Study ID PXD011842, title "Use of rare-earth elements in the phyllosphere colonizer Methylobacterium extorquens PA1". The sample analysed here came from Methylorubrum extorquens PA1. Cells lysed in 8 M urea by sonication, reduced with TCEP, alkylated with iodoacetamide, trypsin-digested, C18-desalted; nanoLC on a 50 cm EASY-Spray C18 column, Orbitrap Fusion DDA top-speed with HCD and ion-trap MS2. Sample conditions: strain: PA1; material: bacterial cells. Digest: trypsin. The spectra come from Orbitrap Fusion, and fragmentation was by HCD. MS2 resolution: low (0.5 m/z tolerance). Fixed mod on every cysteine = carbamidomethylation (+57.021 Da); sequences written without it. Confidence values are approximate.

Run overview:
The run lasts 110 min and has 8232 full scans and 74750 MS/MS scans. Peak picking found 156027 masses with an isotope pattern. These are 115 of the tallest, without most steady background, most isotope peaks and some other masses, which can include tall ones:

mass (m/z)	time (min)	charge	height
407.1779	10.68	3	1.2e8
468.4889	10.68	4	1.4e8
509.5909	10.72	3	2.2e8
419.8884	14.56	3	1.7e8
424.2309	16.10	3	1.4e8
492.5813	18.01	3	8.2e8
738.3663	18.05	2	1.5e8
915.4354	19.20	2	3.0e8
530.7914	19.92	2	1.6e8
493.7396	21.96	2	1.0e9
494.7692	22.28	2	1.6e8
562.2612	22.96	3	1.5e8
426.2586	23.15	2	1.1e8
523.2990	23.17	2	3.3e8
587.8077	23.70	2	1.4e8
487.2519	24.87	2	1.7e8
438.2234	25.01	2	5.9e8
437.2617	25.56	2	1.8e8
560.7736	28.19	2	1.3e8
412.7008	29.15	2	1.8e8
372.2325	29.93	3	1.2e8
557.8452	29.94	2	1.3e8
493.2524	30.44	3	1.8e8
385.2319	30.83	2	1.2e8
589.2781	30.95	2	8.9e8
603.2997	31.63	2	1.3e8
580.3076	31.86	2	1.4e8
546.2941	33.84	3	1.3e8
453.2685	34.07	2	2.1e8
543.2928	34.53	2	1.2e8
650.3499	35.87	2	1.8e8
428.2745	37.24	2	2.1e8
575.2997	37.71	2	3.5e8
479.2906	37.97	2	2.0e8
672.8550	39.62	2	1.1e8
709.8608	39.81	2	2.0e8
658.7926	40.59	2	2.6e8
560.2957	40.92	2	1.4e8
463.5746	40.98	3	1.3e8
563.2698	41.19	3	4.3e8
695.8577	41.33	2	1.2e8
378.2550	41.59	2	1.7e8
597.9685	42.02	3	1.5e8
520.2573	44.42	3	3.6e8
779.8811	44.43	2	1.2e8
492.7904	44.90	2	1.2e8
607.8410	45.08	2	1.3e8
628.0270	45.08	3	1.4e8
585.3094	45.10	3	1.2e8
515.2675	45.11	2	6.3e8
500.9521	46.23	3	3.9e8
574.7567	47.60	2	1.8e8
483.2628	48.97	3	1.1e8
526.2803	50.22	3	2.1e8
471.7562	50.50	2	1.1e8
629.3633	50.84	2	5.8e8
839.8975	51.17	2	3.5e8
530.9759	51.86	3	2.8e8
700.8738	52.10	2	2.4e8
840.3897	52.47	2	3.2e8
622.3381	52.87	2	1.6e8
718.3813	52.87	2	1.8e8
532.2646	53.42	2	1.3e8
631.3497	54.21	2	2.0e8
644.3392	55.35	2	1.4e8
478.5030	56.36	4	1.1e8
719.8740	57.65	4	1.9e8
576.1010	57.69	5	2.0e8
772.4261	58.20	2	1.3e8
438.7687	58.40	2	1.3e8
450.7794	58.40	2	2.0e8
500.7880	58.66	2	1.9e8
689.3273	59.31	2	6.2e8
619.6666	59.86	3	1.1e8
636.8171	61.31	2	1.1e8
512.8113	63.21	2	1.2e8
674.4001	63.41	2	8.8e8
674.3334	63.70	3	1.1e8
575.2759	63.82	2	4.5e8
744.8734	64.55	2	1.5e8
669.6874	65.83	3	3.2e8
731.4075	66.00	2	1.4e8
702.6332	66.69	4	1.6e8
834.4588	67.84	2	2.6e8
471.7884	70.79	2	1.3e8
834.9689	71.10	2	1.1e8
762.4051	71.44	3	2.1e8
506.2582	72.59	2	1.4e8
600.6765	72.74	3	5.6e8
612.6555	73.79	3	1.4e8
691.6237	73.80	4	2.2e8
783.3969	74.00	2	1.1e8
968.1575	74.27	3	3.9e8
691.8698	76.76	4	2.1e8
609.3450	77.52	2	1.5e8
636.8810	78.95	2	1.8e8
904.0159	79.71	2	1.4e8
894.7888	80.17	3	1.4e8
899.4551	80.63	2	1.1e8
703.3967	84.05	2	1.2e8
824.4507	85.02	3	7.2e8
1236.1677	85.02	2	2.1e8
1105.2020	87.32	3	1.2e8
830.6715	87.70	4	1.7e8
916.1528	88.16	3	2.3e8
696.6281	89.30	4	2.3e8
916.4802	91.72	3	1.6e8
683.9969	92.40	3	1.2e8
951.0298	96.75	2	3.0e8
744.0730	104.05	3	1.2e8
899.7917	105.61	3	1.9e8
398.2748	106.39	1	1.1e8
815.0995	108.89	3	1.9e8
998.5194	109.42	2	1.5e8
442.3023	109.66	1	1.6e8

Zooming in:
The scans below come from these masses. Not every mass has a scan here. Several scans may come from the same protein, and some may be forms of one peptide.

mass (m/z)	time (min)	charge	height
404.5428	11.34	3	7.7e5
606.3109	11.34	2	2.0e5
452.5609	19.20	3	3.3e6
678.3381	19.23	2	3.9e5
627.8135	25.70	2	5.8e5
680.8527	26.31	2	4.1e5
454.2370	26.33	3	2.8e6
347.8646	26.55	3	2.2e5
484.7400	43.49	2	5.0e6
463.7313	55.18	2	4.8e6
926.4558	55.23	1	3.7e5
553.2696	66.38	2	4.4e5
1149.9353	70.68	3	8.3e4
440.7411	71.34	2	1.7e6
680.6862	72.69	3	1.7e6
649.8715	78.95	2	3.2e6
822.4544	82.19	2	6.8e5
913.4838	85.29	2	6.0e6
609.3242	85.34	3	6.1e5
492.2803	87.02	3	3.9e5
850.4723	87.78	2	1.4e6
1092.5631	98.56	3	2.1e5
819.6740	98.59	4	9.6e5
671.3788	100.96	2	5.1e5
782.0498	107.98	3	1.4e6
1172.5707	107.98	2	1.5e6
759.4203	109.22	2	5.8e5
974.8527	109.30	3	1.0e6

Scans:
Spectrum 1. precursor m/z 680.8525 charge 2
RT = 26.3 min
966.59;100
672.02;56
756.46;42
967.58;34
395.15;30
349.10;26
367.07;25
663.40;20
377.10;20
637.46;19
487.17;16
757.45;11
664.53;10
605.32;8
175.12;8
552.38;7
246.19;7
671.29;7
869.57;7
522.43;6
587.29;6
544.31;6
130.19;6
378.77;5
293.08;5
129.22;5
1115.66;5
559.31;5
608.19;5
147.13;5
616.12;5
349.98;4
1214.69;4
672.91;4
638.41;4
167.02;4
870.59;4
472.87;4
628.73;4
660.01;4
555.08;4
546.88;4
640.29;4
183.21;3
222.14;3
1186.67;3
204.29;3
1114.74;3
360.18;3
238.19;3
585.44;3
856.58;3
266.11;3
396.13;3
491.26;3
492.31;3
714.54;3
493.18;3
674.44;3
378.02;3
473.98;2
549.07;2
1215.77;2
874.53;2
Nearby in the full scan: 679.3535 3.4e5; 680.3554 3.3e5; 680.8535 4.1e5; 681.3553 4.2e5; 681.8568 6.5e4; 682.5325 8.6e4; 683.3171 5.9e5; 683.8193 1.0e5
Assignments:
966.59 → y10
672.02 → parent-H2O++
756.46 → y8
967.58 → y10 isotope
395.15 → b4
367.07 → a4
377.10 → b4-H2O
487.17 → y5
757.45 → y8 isotope
605.32 → b6
175.12 → y1
552.38 → y11++
869.57 → y9
587.29 → b6-H2O
378.77 → y8++
1214.69 → y13-NH3
870.59 → y9 isotope
183.21 → b2-H2O
1186.67 → b13
396.13 → b4 isotope
378.02 → b4-H2O isotope
1215.77 → y13-NH3 isotope
874.53 → b9
Match: EAGHPLPGDAAAVR
Estimated probability: 0.99

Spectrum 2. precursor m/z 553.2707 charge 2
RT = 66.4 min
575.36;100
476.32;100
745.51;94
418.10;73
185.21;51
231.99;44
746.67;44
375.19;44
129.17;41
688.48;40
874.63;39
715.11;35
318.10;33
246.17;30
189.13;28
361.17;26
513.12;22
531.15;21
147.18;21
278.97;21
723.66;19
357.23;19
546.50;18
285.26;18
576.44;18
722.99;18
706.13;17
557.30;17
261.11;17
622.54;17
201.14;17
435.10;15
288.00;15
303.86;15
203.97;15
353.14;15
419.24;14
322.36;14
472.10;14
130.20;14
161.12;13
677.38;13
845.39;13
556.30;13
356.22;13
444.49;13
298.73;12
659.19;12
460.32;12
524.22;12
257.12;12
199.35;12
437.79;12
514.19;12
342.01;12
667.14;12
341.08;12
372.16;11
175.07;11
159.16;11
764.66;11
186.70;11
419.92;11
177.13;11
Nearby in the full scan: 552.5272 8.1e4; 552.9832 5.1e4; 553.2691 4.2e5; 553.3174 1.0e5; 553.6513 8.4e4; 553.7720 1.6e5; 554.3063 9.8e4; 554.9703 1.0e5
Assignments:
745.51 → b7
231.99 → y2
874.63 → b8
361.17 → y3
261.11 → b2
845.39 → y8
175.07 → y1
Match: EMVSANLEGR
Estimated probability: 0.60

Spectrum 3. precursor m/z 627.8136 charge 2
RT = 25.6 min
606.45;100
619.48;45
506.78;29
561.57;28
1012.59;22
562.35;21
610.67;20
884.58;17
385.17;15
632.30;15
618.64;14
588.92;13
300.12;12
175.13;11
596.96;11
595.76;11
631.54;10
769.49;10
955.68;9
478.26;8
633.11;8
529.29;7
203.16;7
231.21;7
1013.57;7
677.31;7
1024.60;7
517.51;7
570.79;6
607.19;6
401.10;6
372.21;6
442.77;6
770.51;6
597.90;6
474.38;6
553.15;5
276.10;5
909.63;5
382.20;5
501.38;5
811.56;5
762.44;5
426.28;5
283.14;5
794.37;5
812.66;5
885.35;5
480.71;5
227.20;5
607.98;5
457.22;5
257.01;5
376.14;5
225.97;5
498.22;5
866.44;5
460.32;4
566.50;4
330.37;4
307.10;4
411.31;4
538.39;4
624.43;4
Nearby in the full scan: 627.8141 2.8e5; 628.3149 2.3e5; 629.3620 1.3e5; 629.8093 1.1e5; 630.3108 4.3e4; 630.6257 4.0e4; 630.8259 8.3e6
Assignments:
606.45 → b6-NH3
506.78 → y10++
561.57 → y5
1012.59 → y10
884.58 → y8
385.17 → y7++
632.30 → y6
618.64 → parent-H2O++
300.12 → b3
175.13 → y1
769.49 → y7
955.68 → y9
478.26 → y9++
633.11 → y6 isotope
1013.57 → y10 isotope
677.31 → b7-NH3
372.21 → y3-NH3
770.51 → y7 isotope
276.10 → y2
283.14 → b3-NH3
460.32 → y4
Match: [Carbamyl]-AQGADHATALTR
Estimated probability: 0.90

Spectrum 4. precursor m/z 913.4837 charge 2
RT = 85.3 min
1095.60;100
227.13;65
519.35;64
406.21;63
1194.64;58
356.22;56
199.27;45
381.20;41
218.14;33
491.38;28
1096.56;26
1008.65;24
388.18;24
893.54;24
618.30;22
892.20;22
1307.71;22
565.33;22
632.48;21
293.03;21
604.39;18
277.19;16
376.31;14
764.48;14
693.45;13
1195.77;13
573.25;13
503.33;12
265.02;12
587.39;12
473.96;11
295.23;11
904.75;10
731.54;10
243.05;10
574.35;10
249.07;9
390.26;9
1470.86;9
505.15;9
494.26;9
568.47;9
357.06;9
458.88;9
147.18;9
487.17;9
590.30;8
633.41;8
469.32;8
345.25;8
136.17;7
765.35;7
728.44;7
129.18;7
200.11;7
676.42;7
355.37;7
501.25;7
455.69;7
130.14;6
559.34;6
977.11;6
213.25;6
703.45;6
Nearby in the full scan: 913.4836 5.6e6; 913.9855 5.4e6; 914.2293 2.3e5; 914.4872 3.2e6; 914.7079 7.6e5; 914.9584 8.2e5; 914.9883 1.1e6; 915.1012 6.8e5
Assignments:
1095.60 → y10
227.13 → b2
519.35 → b4
1194.64 → y11
356.22 → b3
199.27 → a2
381.20 → y3
218.14 → y2
491.38 → a4
1096.56 → y10 isotope
1008.65 → y9
893.54 → y8
1307.71 → y12
565.33 → y5
632.48 → b5
604.39 → a5
764.48 → y7
693.45 → y6
1195.77 → y11 isotope
904.75 → parent-H2O++
731.54 → b6
1470.86 → y13
505.15 → y9++
494.26 → y4
357.06 → b3 isotope
147.18 → y1
633.41 → b5 isotope
136.17 → imm(Y)
765.35 → y7 isotope
129.18 → y1-H2O
676.42 → y6-NH3
501.25 → b4-H2O
703.45 → a6
Match: LLEYLVSDEAQALYAK
Estimated probability: 0.99

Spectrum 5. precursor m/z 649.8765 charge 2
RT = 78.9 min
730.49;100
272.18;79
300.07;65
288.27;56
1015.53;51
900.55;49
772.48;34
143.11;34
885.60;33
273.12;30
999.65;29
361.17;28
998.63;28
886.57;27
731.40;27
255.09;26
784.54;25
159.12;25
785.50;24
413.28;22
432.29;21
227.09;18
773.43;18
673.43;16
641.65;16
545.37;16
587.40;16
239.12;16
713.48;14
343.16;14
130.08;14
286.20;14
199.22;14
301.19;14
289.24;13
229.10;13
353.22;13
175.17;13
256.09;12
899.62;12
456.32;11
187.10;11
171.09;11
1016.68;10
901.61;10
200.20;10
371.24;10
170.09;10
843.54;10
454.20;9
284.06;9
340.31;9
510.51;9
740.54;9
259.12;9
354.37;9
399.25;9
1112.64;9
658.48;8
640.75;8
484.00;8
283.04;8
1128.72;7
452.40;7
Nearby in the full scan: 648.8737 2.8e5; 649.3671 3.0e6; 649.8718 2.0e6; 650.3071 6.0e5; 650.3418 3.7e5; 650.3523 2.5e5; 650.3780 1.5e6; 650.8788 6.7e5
Assignments:
730.49 → y7
1015.53 → y10
900.55 → y9
143.11 → a2
361.17 → y3
731.40 → y7 isotope
432.29 → y4
673.43 → y6
545.37 → y5
175.17 → y1
456.32 → b5
171.09 → b2
1016.68 → y10 isotope
901.61 → y9 isotope
371.24 → a4
843.54 → y8
399.25 → b4
640.75 → parent-H2O++
1128.72 → y11
Match: GLIDGLGQIASVR
Estimated probability: 0.99

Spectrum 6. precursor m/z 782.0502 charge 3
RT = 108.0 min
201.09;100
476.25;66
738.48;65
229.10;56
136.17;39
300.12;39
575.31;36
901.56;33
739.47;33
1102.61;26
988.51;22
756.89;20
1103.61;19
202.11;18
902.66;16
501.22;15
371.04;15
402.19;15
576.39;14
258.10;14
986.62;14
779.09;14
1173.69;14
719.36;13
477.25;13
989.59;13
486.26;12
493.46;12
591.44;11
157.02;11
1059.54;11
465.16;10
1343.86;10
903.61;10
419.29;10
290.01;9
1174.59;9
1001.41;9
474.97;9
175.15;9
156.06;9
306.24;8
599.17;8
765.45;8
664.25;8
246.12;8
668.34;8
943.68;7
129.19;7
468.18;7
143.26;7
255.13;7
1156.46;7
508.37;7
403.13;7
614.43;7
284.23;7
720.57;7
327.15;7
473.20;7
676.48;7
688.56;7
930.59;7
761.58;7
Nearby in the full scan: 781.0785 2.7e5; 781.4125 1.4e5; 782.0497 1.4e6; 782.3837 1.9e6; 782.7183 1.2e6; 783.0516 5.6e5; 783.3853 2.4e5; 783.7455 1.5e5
Assignments:
201.09 → a2
476.25 → y4
738.48 → y6
229.10 → b2
136.17 → imm(Y)
300.12 → b3
575.31 → y5
901.56 → y7
739.47 → y6 isotope
1102.61 → y9
988.51 → y8
1103.61 → y9 isotope
902.66 → y7 isotope
371.04 → b4
402.19 → y3-NH3
576.39 → y5 isotope
1173.69 → y10
477.25 → y4 isotope
989.59 → y8 isotope
486.26 → b5
157.02 → y1-H2O
1343.86 → y12
419.29 → y3
1174.59 → y10 isotope
1001.41 → b9
175.15 → y1
306.24 → y2
599.17 → b6
468.18 → b5-H2O
1156.46 → y10-NH3
Match: DIAADLCEIGLANSYYVGLMR
Estimated probability: 0.99

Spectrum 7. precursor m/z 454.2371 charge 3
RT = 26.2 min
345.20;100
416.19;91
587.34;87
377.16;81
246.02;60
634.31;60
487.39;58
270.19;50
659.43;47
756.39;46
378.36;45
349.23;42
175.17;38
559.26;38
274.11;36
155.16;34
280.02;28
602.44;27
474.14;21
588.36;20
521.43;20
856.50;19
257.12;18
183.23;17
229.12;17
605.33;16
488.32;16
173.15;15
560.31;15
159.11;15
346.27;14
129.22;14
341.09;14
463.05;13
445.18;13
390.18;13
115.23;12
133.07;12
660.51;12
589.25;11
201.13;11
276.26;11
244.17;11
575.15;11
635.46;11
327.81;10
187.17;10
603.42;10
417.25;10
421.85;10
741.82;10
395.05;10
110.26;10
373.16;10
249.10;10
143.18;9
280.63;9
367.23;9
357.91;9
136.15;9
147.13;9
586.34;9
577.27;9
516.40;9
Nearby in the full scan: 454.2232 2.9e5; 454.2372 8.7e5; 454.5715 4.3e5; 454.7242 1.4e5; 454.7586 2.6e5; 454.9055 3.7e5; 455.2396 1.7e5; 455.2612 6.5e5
Same neutral mass as scan 1, in a different charge state and at about the same time. The peaks in common include scan 1's b4, b6, y1, y5 and y8.
Assignments:
345.20 → y3
416.19 → y4
587.34 → b6-H2O
377.16 → b4-H2O
487.39 → y5
659.43 → y7
756.39 → y8
175.17 → y1
274.11 → y2
602.44 → y6
474.14 → b5-H2O
588.36 → b6-H2O isotope
605.33 → b6
488.32 → y5 isotope
173.15 → a2 or y3++
660.51 → y7 isotope
201.13 → b2
603.42 → y6 isotope
417.25 → y4 isotope
395.05 → b4
110.26 → imm(H)
Match: EAGHPLPGDAAAVR
Estimated probability: 0.99

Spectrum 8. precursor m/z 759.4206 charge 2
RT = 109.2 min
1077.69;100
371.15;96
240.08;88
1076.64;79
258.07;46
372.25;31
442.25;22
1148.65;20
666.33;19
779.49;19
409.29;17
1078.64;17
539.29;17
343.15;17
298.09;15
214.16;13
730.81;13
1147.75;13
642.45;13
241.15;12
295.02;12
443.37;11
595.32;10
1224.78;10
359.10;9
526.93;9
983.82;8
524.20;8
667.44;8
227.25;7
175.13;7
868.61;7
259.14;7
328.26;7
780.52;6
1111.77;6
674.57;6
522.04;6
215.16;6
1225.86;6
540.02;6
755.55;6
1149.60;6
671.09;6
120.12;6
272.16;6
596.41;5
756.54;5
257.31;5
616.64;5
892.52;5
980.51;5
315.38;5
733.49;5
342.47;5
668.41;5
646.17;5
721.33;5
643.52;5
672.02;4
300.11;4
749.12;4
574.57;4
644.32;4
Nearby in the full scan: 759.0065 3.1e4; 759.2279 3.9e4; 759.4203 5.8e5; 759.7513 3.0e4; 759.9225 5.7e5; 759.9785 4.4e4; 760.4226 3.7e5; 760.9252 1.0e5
Assignments:
371.15 → b3
240.08 → b2-H2O
1076.64 → y10
258.07 → b2
372.25 → b3 isotope
442.25 → b4
666.33 → y6
779.49 → y7
409.29 → y3
539.29 → b5
343.15 → a3
1147.75 → y11
595.32 → y5
524.20 → y4
667.44 → y6 isotope
175.13 → y1
780.52 → y7 isotope
120.12 → imm(F)
892.52 → y8
574.57 → y11++
Match: [Carbamyl]-TLIAPSILAADFSR
Estimated probability: 0.45
Lower-ranked matches: [Carbamyl]-TLLAPSILAADFSR 0.45
Mass alone cannot separate the I and L versions.

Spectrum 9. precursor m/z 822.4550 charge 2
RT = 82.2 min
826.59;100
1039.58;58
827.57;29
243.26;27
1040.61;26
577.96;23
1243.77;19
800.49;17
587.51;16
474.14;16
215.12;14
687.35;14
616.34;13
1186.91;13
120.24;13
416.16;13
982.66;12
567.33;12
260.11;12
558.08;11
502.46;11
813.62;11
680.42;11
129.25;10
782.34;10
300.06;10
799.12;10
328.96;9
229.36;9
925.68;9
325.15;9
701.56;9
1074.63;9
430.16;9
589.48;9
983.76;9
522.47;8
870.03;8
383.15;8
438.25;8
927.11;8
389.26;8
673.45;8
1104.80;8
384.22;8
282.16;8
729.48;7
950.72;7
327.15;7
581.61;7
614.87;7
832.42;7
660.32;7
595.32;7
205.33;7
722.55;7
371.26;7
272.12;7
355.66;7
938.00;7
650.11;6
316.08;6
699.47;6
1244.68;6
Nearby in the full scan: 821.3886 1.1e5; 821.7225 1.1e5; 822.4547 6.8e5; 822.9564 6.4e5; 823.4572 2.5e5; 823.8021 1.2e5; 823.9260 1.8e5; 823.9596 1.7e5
Assignments:
826.59 → y7
1039.58 → y10
827.57 → y7 isotope
243.26 → b2
1040.61 → y10 isotope
1243.77 → y12
800.49 → b9-H2O
587.51 → b6-H2O
215.12 → a2
616.34 → y5
1186.91 → y11
120.24 → imm(F)
982.66 → y9
260.11 → y2
502.46 → y4
813.62 → parent-H2O++
129.25 → y1-H2O
300.06 → b3
925.68 → y8
701.56 → y14++ or b8-H2O
430.16 → a5
983.76 → y9 isotope
383.15 → b4-H2O
389.26 → y3
282.16 → b3-H2O
729.48 → y6
371.26 → y3-H2O
272.12 → a3
1244.68 → y12 isotope
Match: LEGTGFGGVPLNIELK
Estimated probability: 0.99

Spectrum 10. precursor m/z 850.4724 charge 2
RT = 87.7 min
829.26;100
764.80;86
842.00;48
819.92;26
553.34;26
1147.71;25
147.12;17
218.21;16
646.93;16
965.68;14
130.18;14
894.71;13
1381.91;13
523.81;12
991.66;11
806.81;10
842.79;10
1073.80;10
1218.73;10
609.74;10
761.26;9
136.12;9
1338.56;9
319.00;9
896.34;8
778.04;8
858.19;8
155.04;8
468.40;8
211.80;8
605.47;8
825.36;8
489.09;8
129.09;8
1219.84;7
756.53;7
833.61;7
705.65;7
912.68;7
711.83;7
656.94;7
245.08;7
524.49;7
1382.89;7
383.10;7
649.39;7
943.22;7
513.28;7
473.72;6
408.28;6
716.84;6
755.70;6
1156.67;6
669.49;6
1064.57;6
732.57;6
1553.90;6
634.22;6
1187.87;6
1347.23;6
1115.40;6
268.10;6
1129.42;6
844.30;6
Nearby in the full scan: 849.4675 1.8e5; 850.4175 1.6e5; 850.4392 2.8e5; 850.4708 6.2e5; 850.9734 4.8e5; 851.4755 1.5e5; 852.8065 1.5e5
Assignments:
764.80 → y14++
553.34 → y5 or b5
1147.71 → y10 or b10
147.12 → y1
218.21 → y2
130.18 → y1-NH3
894.71 → y8
1381.91 → b12
991.66 → y9
1218.73 → b11
136.12 → imm(Y)
129.09 → y1-H2O
1219.84 → b11 isotope
1382.89 → b12 isotope
1553.90 → b14
Match: [Carbamyl]-EPGLIRPLLDAYTAK
Estimated probability: 0.85

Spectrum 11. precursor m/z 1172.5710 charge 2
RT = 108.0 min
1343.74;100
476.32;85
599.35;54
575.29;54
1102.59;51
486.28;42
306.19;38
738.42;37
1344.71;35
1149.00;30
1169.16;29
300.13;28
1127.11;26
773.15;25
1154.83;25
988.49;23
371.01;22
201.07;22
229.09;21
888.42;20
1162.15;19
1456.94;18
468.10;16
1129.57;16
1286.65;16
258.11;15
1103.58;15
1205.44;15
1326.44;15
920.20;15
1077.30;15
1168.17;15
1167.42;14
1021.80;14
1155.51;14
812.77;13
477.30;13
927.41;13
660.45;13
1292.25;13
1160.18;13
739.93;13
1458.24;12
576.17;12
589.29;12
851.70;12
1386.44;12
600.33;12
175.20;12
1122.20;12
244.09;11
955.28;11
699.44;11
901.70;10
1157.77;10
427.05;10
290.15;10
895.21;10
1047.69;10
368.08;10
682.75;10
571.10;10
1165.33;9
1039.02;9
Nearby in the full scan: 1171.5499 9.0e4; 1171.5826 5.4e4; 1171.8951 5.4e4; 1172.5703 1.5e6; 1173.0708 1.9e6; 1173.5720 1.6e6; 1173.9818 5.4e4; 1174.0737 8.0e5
The same neutral mass as scan 6, in a different charge state and at about the same time. Shared peaks include scan 6's y1, y2, y4, y5, y6, y8, y9 and y12.
Assignments:
1343.74 → y12
476.32 → y4
599.35 → b6
575.29 → y5
1102.59 → y9
486.28 → b5
306.19 → y2
738.42 → y6
1344.71 → y12 isotope
300.13 → b3
988.49 → y8
201.07 → a2
229.09 → b2
888.42 → b8
1286.65 → y11
1103.58 → y9 isotope
477.30 → y4 isotope
576.17 → y5 isotope
600.33 → b6 isotope
175.20 → y1
Match: DIAADLCEIGLANSYYVGLMR
Estimated probability: 0.99

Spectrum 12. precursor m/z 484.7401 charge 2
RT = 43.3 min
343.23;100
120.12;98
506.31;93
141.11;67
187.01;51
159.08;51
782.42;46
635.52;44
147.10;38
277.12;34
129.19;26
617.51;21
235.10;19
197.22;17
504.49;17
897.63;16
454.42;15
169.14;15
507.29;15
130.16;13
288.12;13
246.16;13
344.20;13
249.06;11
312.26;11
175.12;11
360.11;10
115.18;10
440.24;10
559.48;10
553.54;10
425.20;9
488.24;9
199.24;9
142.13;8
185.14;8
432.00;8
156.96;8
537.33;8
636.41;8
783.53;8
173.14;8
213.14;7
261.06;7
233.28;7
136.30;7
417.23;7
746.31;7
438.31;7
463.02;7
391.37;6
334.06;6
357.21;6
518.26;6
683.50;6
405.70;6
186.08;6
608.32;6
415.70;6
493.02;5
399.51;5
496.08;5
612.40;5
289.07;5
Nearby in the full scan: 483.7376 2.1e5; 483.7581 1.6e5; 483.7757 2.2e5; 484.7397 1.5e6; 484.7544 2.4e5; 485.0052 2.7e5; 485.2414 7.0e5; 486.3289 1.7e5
Assignments:
343.23 → y3
120.12 → imm(F)
506.31 → y4
187.01 → b2
159.08 → a2
782.42 → y6
635.52 → y5
147.10 → y1
129.19 → y1-H2O
169.14 → b2-H2O
507.29 → y4 isotope
246.16 → y2
440.24 → y7-H2O++
636.41 → y5 isotope
783.53 → y6 isotope
334.06 → b3
608.32 → b5-H2O
Match: ADFEYPVK
Estimated probability: 0.99

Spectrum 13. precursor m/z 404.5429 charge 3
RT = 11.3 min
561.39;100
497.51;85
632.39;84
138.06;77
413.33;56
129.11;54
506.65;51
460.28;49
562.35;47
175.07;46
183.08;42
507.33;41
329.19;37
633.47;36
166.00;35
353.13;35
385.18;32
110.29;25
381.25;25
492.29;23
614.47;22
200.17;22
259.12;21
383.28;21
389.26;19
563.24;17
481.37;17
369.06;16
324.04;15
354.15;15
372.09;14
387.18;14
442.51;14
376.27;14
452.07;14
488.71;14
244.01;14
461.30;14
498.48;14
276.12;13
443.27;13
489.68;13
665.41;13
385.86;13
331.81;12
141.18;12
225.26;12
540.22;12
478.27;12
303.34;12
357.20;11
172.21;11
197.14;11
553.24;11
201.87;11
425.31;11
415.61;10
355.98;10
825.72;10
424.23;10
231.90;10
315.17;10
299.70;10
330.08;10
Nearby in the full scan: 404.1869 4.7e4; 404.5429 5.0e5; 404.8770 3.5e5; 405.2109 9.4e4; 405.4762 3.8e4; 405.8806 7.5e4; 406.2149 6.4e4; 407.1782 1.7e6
Relative to scan 3, this peptide measures about 43.01 Da lighter. Shared peaks include that scan's y1, y2, y4, y5, y6, y7++, y9++ and y10++.
Assignments:
561.39 → y5
632.39 → y6
506.65 → y10++
460.28 → y4
562.35 → y5 isotope
175.07 → y1
183.08 → b2-NH3
633.47 → y6 isotope
385.18 → y7++
200.17 → b2
259.12 → y2-NH3
389.26 → y3
461.30 → y4 isotope
276.12 → y2
478.27 → y9++
172.21 → a2
Match: AQGADHATALTR
Estimated probability: 0.99

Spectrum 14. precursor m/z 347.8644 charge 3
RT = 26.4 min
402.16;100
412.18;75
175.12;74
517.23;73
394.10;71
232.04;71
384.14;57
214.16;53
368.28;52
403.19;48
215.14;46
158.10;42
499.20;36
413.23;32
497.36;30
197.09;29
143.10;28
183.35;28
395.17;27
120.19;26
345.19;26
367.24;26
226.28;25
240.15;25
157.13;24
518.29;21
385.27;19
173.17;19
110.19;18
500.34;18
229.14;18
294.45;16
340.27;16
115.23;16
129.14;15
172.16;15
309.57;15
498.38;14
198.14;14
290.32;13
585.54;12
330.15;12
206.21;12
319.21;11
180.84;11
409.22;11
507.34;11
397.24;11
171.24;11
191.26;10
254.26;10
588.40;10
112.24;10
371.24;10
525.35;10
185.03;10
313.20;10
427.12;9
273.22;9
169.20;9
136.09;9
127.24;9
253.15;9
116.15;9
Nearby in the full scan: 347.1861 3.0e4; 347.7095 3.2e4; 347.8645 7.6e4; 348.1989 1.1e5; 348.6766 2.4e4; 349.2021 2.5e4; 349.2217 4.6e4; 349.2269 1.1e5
Assignments:
402.16 → y4
412.18 → b4
175.12 → y1
517.23 → y5
232.04 → y2
214.16 → b2 or y2-H2O
197.09 → b2-NH3
345.19 → y3
518.29 → y5 isotope
525.35 → b5
Match: RGPTLDGIGR
Estimated probability: 0.99

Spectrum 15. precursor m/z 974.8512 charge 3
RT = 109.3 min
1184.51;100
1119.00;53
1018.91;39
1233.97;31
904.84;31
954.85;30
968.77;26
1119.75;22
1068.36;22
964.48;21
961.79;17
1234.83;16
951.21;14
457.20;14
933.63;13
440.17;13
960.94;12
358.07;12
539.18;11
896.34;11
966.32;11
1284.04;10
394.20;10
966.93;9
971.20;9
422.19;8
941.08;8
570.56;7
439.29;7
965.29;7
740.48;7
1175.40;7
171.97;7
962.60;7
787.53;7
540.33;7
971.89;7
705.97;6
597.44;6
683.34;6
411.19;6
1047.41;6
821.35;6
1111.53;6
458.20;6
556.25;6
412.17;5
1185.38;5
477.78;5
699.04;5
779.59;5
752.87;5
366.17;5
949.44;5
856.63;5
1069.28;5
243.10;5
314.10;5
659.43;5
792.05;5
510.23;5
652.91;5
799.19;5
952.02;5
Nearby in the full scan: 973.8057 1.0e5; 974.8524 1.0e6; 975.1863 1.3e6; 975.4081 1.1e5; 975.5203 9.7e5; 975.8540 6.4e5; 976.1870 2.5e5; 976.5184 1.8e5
Assignments:
1184.51 → y21++
1119.00 → y20++
1018.91 → y18++
1233.97 → y22++
904.84 → y16++
954.85 → y8
968.77 → parent-H2O+++
1068.36 → y19++
457.20 → b5
440.17 → b5-NH3
960.94 → y17++
358.07 → b4
539.18 → b6-NH3
439.29 → b5-H2O
171.97 → b2
705.97 → y12++
683.34 → y6
821.35 → b16++
458.20 → b5 isotope
556.25 → b6
477.78 → y8++
243.10 → b3
Match: GNADVVMTVDIGNLIELVDRDLAQPVR
Estimated probability: 0.99

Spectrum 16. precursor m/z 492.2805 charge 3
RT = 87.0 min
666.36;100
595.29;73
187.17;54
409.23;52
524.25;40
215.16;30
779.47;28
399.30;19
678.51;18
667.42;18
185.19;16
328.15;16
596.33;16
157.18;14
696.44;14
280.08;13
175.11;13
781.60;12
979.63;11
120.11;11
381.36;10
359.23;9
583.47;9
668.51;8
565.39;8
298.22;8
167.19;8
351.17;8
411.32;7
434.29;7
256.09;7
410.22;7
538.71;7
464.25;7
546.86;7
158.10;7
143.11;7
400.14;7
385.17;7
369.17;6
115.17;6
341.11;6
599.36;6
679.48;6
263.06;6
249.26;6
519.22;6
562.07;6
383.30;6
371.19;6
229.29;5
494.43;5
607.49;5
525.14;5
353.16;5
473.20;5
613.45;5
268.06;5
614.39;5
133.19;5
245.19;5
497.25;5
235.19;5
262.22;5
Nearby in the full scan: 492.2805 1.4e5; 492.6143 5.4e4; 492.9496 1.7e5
Assignments:
666.36 → y6
595.29 → y5
187.17 → a2
409.23 → y3
524.25 → y4
215.16 → b2
779.47 → y7
399.30 → b4
678.51 → y13-H2O++ or b7-H2O
667.42 → y6 isotope
328.15 → b3
596.33 → y5 isotope
157.18 → y1-H2O
696.44 → b7
175.11 → y1
979.63 → y9
120.11 → imm(F)
381.36 → y7-H2O++ or b4-H2O
583.47 → b6
565.39 → b6-H2O or y11-H2O++
298.22 → y5++
410.22 → y3 isotope
538.71 → y10++
400.14 → b4 isotope
607.49 → b12++
525.14 → y4 isotope
245.19 → y2-NH3
262.22 → y2
Match: TLIAPSILAADFSR
Estimated probability: 0.50
Lower-ranked matches: TLLAPSILAADFSR 0.50
Mass alone cannot separate the I and L versions.

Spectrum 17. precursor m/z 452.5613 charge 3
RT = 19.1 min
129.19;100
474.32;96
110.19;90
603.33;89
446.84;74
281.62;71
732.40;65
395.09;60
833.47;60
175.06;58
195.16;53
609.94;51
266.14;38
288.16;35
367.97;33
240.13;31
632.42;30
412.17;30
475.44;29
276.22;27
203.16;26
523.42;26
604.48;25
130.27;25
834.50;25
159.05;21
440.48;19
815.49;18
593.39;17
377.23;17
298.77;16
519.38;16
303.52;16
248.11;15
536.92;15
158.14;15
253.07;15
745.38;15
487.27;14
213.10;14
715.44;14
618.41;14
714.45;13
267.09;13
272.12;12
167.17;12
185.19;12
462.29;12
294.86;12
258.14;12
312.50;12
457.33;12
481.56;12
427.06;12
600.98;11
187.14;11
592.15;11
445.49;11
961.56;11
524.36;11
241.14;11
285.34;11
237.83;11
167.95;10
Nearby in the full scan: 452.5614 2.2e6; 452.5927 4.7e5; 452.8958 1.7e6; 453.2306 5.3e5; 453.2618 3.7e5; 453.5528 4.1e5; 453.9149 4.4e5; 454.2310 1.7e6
Assignments:
474.32 → y3
110.19 → imm(H)
603.33 → y4
446.84 → parent-H2O+++
732.40 → y5
395.09 → b4
833.47 → y6
175.06 → y1
195.16 → b2
609.94 → y10++
266.14 → b3
288.16 → y2
475.44 → y3 isotope
523.42 → b5
604.48 → y4 isotope
834.50 → y6 isotope
159.05 → imm(W)
377.23 → b7++ or b4-H2O
248.11 → b3-H2O
158.14 → y1-NH3
167.17 → a2
481.56 → y7++
961.56 → y7
524.36 → b5 isotope
237.83 → y3++
Match: HGAEKTEEWLR
Estimated probability: 0.99

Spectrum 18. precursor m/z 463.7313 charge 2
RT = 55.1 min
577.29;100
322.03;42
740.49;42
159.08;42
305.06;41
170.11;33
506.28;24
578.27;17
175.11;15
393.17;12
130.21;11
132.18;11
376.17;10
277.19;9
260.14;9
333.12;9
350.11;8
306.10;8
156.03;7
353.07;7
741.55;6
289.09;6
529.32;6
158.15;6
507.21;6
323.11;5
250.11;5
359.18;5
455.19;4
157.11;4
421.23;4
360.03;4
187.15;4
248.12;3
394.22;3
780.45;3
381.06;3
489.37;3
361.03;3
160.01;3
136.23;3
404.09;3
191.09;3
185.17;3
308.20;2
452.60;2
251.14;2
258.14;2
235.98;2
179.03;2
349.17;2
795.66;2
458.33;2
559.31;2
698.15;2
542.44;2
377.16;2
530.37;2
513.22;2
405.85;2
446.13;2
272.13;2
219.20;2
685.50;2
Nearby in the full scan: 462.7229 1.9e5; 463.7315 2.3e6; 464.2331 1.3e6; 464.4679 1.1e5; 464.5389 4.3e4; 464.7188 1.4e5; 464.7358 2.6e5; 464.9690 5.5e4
Assignments:
577.29 → y5
322.03 → a2
740.49 → y6
506.28 → y4
578.27 → y5 isotope
175.11 → y1
393.17 → y3 or a3
376.17 → y3-NH3
333.12 → b2-NH3
350.11 → b2
306.10 → y2
741.55 → y6 isotope
158.15 → y1-NH3
507.21 → y4 isotope
421.23 → b3
559.31 → y5-H2O
377.16 → y3-NH3 isotope
Match: WYALSMR
Estimated probability: 0.99

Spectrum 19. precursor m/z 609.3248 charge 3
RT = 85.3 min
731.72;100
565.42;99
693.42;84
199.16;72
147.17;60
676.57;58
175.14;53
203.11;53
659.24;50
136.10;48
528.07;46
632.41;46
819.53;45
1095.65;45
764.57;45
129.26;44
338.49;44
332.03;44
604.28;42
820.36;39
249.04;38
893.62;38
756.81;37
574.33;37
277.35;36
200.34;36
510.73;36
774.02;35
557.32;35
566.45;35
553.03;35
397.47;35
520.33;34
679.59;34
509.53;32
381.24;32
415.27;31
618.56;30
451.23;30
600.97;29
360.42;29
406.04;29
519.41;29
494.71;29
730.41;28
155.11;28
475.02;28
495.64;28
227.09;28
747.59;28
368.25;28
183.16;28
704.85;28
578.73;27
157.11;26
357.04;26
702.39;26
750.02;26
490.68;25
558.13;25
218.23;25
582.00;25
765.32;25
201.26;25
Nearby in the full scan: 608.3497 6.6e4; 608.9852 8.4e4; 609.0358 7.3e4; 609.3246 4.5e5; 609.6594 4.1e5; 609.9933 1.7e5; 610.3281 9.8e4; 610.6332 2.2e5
The same neutral mass as scan 4, at another charge and at about the same time. Recurring here: scan 4's y1, y2, y3, y5, y6, y7, y8 and y10.
Assignments:
731.72 → b6
565.42 → y5
693.42 → y6
199.16 → a2
147.17 → y1
136.10 → imm(Y)
632.41 → b5
1095.65 → y10
764.57 → y7
129.26 → y1-H2O
893.62 → y8
566.45 → y5 isotope
381.24 → y3
519.41 → b4
227.09 → b2
747.59 → y7-NH3
218.23 → y2
Match: LLEYLVSDEAQALYAK
Estimated probability: 0.99

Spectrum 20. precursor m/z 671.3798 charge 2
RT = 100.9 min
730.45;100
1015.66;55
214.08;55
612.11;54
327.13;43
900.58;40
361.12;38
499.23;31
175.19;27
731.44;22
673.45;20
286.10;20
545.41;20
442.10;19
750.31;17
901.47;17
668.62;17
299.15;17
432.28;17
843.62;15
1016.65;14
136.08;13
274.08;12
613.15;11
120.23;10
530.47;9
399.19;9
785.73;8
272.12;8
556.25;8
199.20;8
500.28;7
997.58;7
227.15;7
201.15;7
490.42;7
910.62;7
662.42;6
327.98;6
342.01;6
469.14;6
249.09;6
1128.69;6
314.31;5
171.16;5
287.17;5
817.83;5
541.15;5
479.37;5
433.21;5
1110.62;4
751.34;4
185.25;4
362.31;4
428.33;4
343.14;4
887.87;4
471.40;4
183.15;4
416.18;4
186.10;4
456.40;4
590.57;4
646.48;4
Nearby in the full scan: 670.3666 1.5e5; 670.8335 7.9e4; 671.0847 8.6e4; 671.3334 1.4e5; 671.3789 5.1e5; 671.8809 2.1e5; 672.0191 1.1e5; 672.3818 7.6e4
Against scan 5, this peptide measures about 43.01 Da heavier. Shared peaks include scan 5's y4, y5, y6, y7, y8, y9, y10 and y11. Shifted by that mass: that scan's b2 to 214.08, b4 to 442.10, b5 to 499.23.
Assignments:
730.45 → y7
1015.66 → y10
214.08 → b2
327.13 → b3
900.58 → y9
361.12 → y3
499.23 → b5
175.19 → y1
731.44 → y7 isotope
673.45 → y6
545.41 → y5
442.10 → b4
901.47 → y9 isotope
299.15 → a3
432.28 → y4
843.62 → y8
1016.65 → y10 isotope
274.08 → y2
500.28 → b5 isotope
997.58 → y10-H2O
910.62 → b9
662.42 → parent-H2O++
1128.69 → y11
433.21 → y4 isotope
1110.62 → y11-H2O
362.31 → y3 isotope
471.40 → a5
Match: [Carbamyl]-GLIDGLGQIASVR
Estimated probability: 0.90

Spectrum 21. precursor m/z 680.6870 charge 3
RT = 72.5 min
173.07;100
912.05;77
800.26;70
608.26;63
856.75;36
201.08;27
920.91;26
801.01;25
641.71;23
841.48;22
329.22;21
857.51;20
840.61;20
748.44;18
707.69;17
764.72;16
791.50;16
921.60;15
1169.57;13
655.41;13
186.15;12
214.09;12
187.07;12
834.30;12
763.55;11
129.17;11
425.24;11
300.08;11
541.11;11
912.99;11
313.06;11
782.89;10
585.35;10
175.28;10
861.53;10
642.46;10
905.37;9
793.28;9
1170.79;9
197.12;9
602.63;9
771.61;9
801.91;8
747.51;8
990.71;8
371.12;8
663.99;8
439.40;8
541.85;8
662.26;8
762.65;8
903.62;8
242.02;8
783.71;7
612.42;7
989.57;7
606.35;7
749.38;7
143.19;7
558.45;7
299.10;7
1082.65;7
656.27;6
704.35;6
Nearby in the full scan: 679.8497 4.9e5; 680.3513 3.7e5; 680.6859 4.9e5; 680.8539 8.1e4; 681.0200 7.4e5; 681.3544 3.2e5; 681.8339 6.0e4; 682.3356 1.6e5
Assignments:
173.07 → a2
800.26 → y14++
608.26 → y16-H2O+++
856.75 → y15++
201.08 → b2
920.91 → y16++
329.22 → b3
840.61 → y7
707.69 → y12++
1169.57 → y10
655.41 → y5
425.24 → y3
585.35 → y10++
175.28 → y1
771.61 → y13++
541.85 → y9++
762.65 → y13-H2O++
1082.65 → y9
656.27 → y5 isotope
Match: TVQLGQMLSEIGKTESYR
Estimated probability: 0.99

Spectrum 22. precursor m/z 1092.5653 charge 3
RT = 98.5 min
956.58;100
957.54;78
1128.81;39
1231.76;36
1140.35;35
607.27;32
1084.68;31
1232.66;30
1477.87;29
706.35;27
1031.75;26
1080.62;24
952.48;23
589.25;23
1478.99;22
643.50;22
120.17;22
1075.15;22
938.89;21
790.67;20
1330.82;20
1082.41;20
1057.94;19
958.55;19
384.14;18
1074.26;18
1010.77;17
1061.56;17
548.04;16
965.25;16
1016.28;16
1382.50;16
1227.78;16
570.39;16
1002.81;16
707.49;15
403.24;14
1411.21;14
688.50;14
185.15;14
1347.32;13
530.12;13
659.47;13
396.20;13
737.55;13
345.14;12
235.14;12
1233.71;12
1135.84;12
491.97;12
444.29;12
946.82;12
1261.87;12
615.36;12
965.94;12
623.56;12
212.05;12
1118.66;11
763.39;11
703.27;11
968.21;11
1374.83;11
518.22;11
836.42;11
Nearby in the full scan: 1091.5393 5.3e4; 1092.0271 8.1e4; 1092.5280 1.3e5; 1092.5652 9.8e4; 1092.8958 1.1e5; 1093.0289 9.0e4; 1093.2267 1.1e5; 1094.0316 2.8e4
Assignments:
1128.81 → y11
1140.35 → y21++
1031.75 → y10
120.17 → imm(F)
965.25 → y27+++
1016.28 → b19-H2O++
1382.50 → b26++
1227.78 → y12
570.39 → y6
1411.21 → y26++
185.15 → b2
1347.32 → y24++
345.14 → y3
1374.83 → y13
Match: AIAQAGADWIHLDVMDGHFVPNISFGPAVVK
Estimated probability: 0.90

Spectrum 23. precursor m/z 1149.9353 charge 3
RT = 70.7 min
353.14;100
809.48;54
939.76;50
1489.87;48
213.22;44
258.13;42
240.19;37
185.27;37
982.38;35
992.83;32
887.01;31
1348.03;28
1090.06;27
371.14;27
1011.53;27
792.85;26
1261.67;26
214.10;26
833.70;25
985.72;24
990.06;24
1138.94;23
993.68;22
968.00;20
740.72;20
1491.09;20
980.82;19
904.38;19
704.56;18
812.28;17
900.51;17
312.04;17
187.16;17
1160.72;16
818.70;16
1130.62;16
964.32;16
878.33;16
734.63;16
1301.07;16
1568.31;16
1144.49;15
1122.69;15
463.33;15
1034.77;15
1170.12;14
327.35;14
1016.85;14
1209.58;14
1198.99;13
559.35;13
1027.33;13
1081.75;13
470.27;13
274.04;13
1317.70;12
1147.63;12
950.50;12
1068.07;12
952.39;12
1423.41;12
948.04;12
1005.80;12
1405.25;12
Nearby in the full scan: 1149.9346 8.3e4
Assignments: no assignments
Match: unknown

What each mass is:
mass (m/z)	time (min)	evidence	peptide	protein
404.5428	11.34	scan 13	AQGADHATALTR	mxaH
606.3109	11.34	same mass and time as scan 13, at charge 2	AQGADHATALTR	mxaH
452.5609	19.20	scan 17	HGAEKTEEWLR	Iron ABC transporter substrate-binding protein (A0A1S1PBS0)
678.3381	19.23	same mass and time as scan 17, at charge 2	HGAEKTEEWLR	Iron ABC transporter substrate-binding protein (A0A1S1PBS0)
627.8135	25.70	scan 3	[Carbamyl]-AQGADHATALTR	mxaH
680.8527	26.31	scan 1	EAGHPLPGDAAAVR	mxaH
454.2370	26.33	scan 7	EAGHPLPGDAAAVR	mxaH
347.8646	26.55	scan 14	RGPTLDGIGR	ino
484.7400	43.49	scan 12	ADFEYPVK	Iron ABC transporter substrate-binding protein (A0A1S1PBS0)
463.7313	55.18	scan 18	WYALSMR	Iron ABC transporter substrate-binding protein (A0A1S1PBS0)
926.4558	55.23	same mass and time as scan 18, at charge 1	WYALSMR	Iron ABC transporter substrate-binding protein (A0A1S1PBS0)
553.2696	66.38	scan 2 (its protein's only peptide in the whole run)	EMVSANLEGR (uncertain)	Uncharacterized protein (B7L1D6), if the peptide is right (rests on one peptide)
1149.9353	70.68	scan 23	unassigned	-
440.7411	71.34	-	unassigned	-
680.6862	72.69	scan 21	TVQLGQMLSEIGKTESYR	mxaH
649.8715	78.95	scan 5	GLIDGLGQIASVR	mxaH
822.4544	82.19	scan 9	LEGTGFGGVPLNIELK	ino
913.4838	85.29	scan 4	LLEYLVSDEAQALYAK	Iron ABC transporter substrate-binding protein (A0A1S1PBS0)
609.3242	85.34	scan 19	LLEYLVSDEAQALYAK	Iron ABC transporter substrate-binding protein (A0A1S1PBS0)
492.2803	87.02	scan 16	TLIAPSILAADFSR (I or L uncertain)	rpe
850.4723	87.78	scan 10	[Carbamyl]-EPGLIRPLLDAYTAK	Iron ABC transporter substrate-binding protein (A0A1S1PBS0)
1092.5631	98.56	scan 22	AIAQAGADWIHLDVMDGHFVPNISFGPAVVK	rpe
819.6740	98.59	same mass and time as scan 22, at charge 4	AIAQAGADWIHLDVMDGHFVPNISFGPAVVK	rpe
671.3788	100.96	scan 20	[Carbamyl]-GLIDGLGQIASVR	mxaH
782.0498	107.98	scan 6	DIAADLCEIGLANSYYVGLMR	Iron ABC transporter substrate-binding protein (A0A1S1PBS0)
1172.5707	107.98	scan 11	DIAADLCEIGLANSYYVGLMR	Iron ABC transporter substrate-binding protein (A0A1S1PBS0)
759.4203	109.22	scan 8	[Carbamyl]-TLIAPSILAADFSR (I or L uncertain)	rpe
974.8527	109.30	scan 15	GNADVVMTVDIGNLIELVDRDLAQPVR	Iron ABC transporter substrate-binding protein (A0A1S1PBS0)

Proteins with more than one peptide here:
- Scans 1, 3, 5, 7, 13, 20 and 21: 4 peptides of MxaH (mxaH, O30797, Methylorubrum extorquens). These scans cover residues 68-81, 105-135 and 154-165 of its 195 residues.
- Scans 4, 6, 10, 11, 12, 15, 17, 18 and 19: 7 peptides of Iron ABC transporter substrate-binding protein (BK022_05470, A0A1S1PBS0, Methylorubrum extorquens). These scans cover residues 35-49, 74-100, 119-125, 176-186, 206-226 and 275-298 of its 341 residues.
- Scans 8, 16 and 22: 2 peptides of Ribulose-phosphate 3-epimerase (rpe, A0AAX3WH95, Methylorubrum extorquens). These scans cover residues 2-15 and 22-52 of its 227 residues.
- Scans 9 and 14: 2 peptides of Inositol-3-phosphate synthase (ino, A0A2N9AH46, Methylorubrum extorquens). These scans cover residues 95-104 and 280-295 of its 365 residues.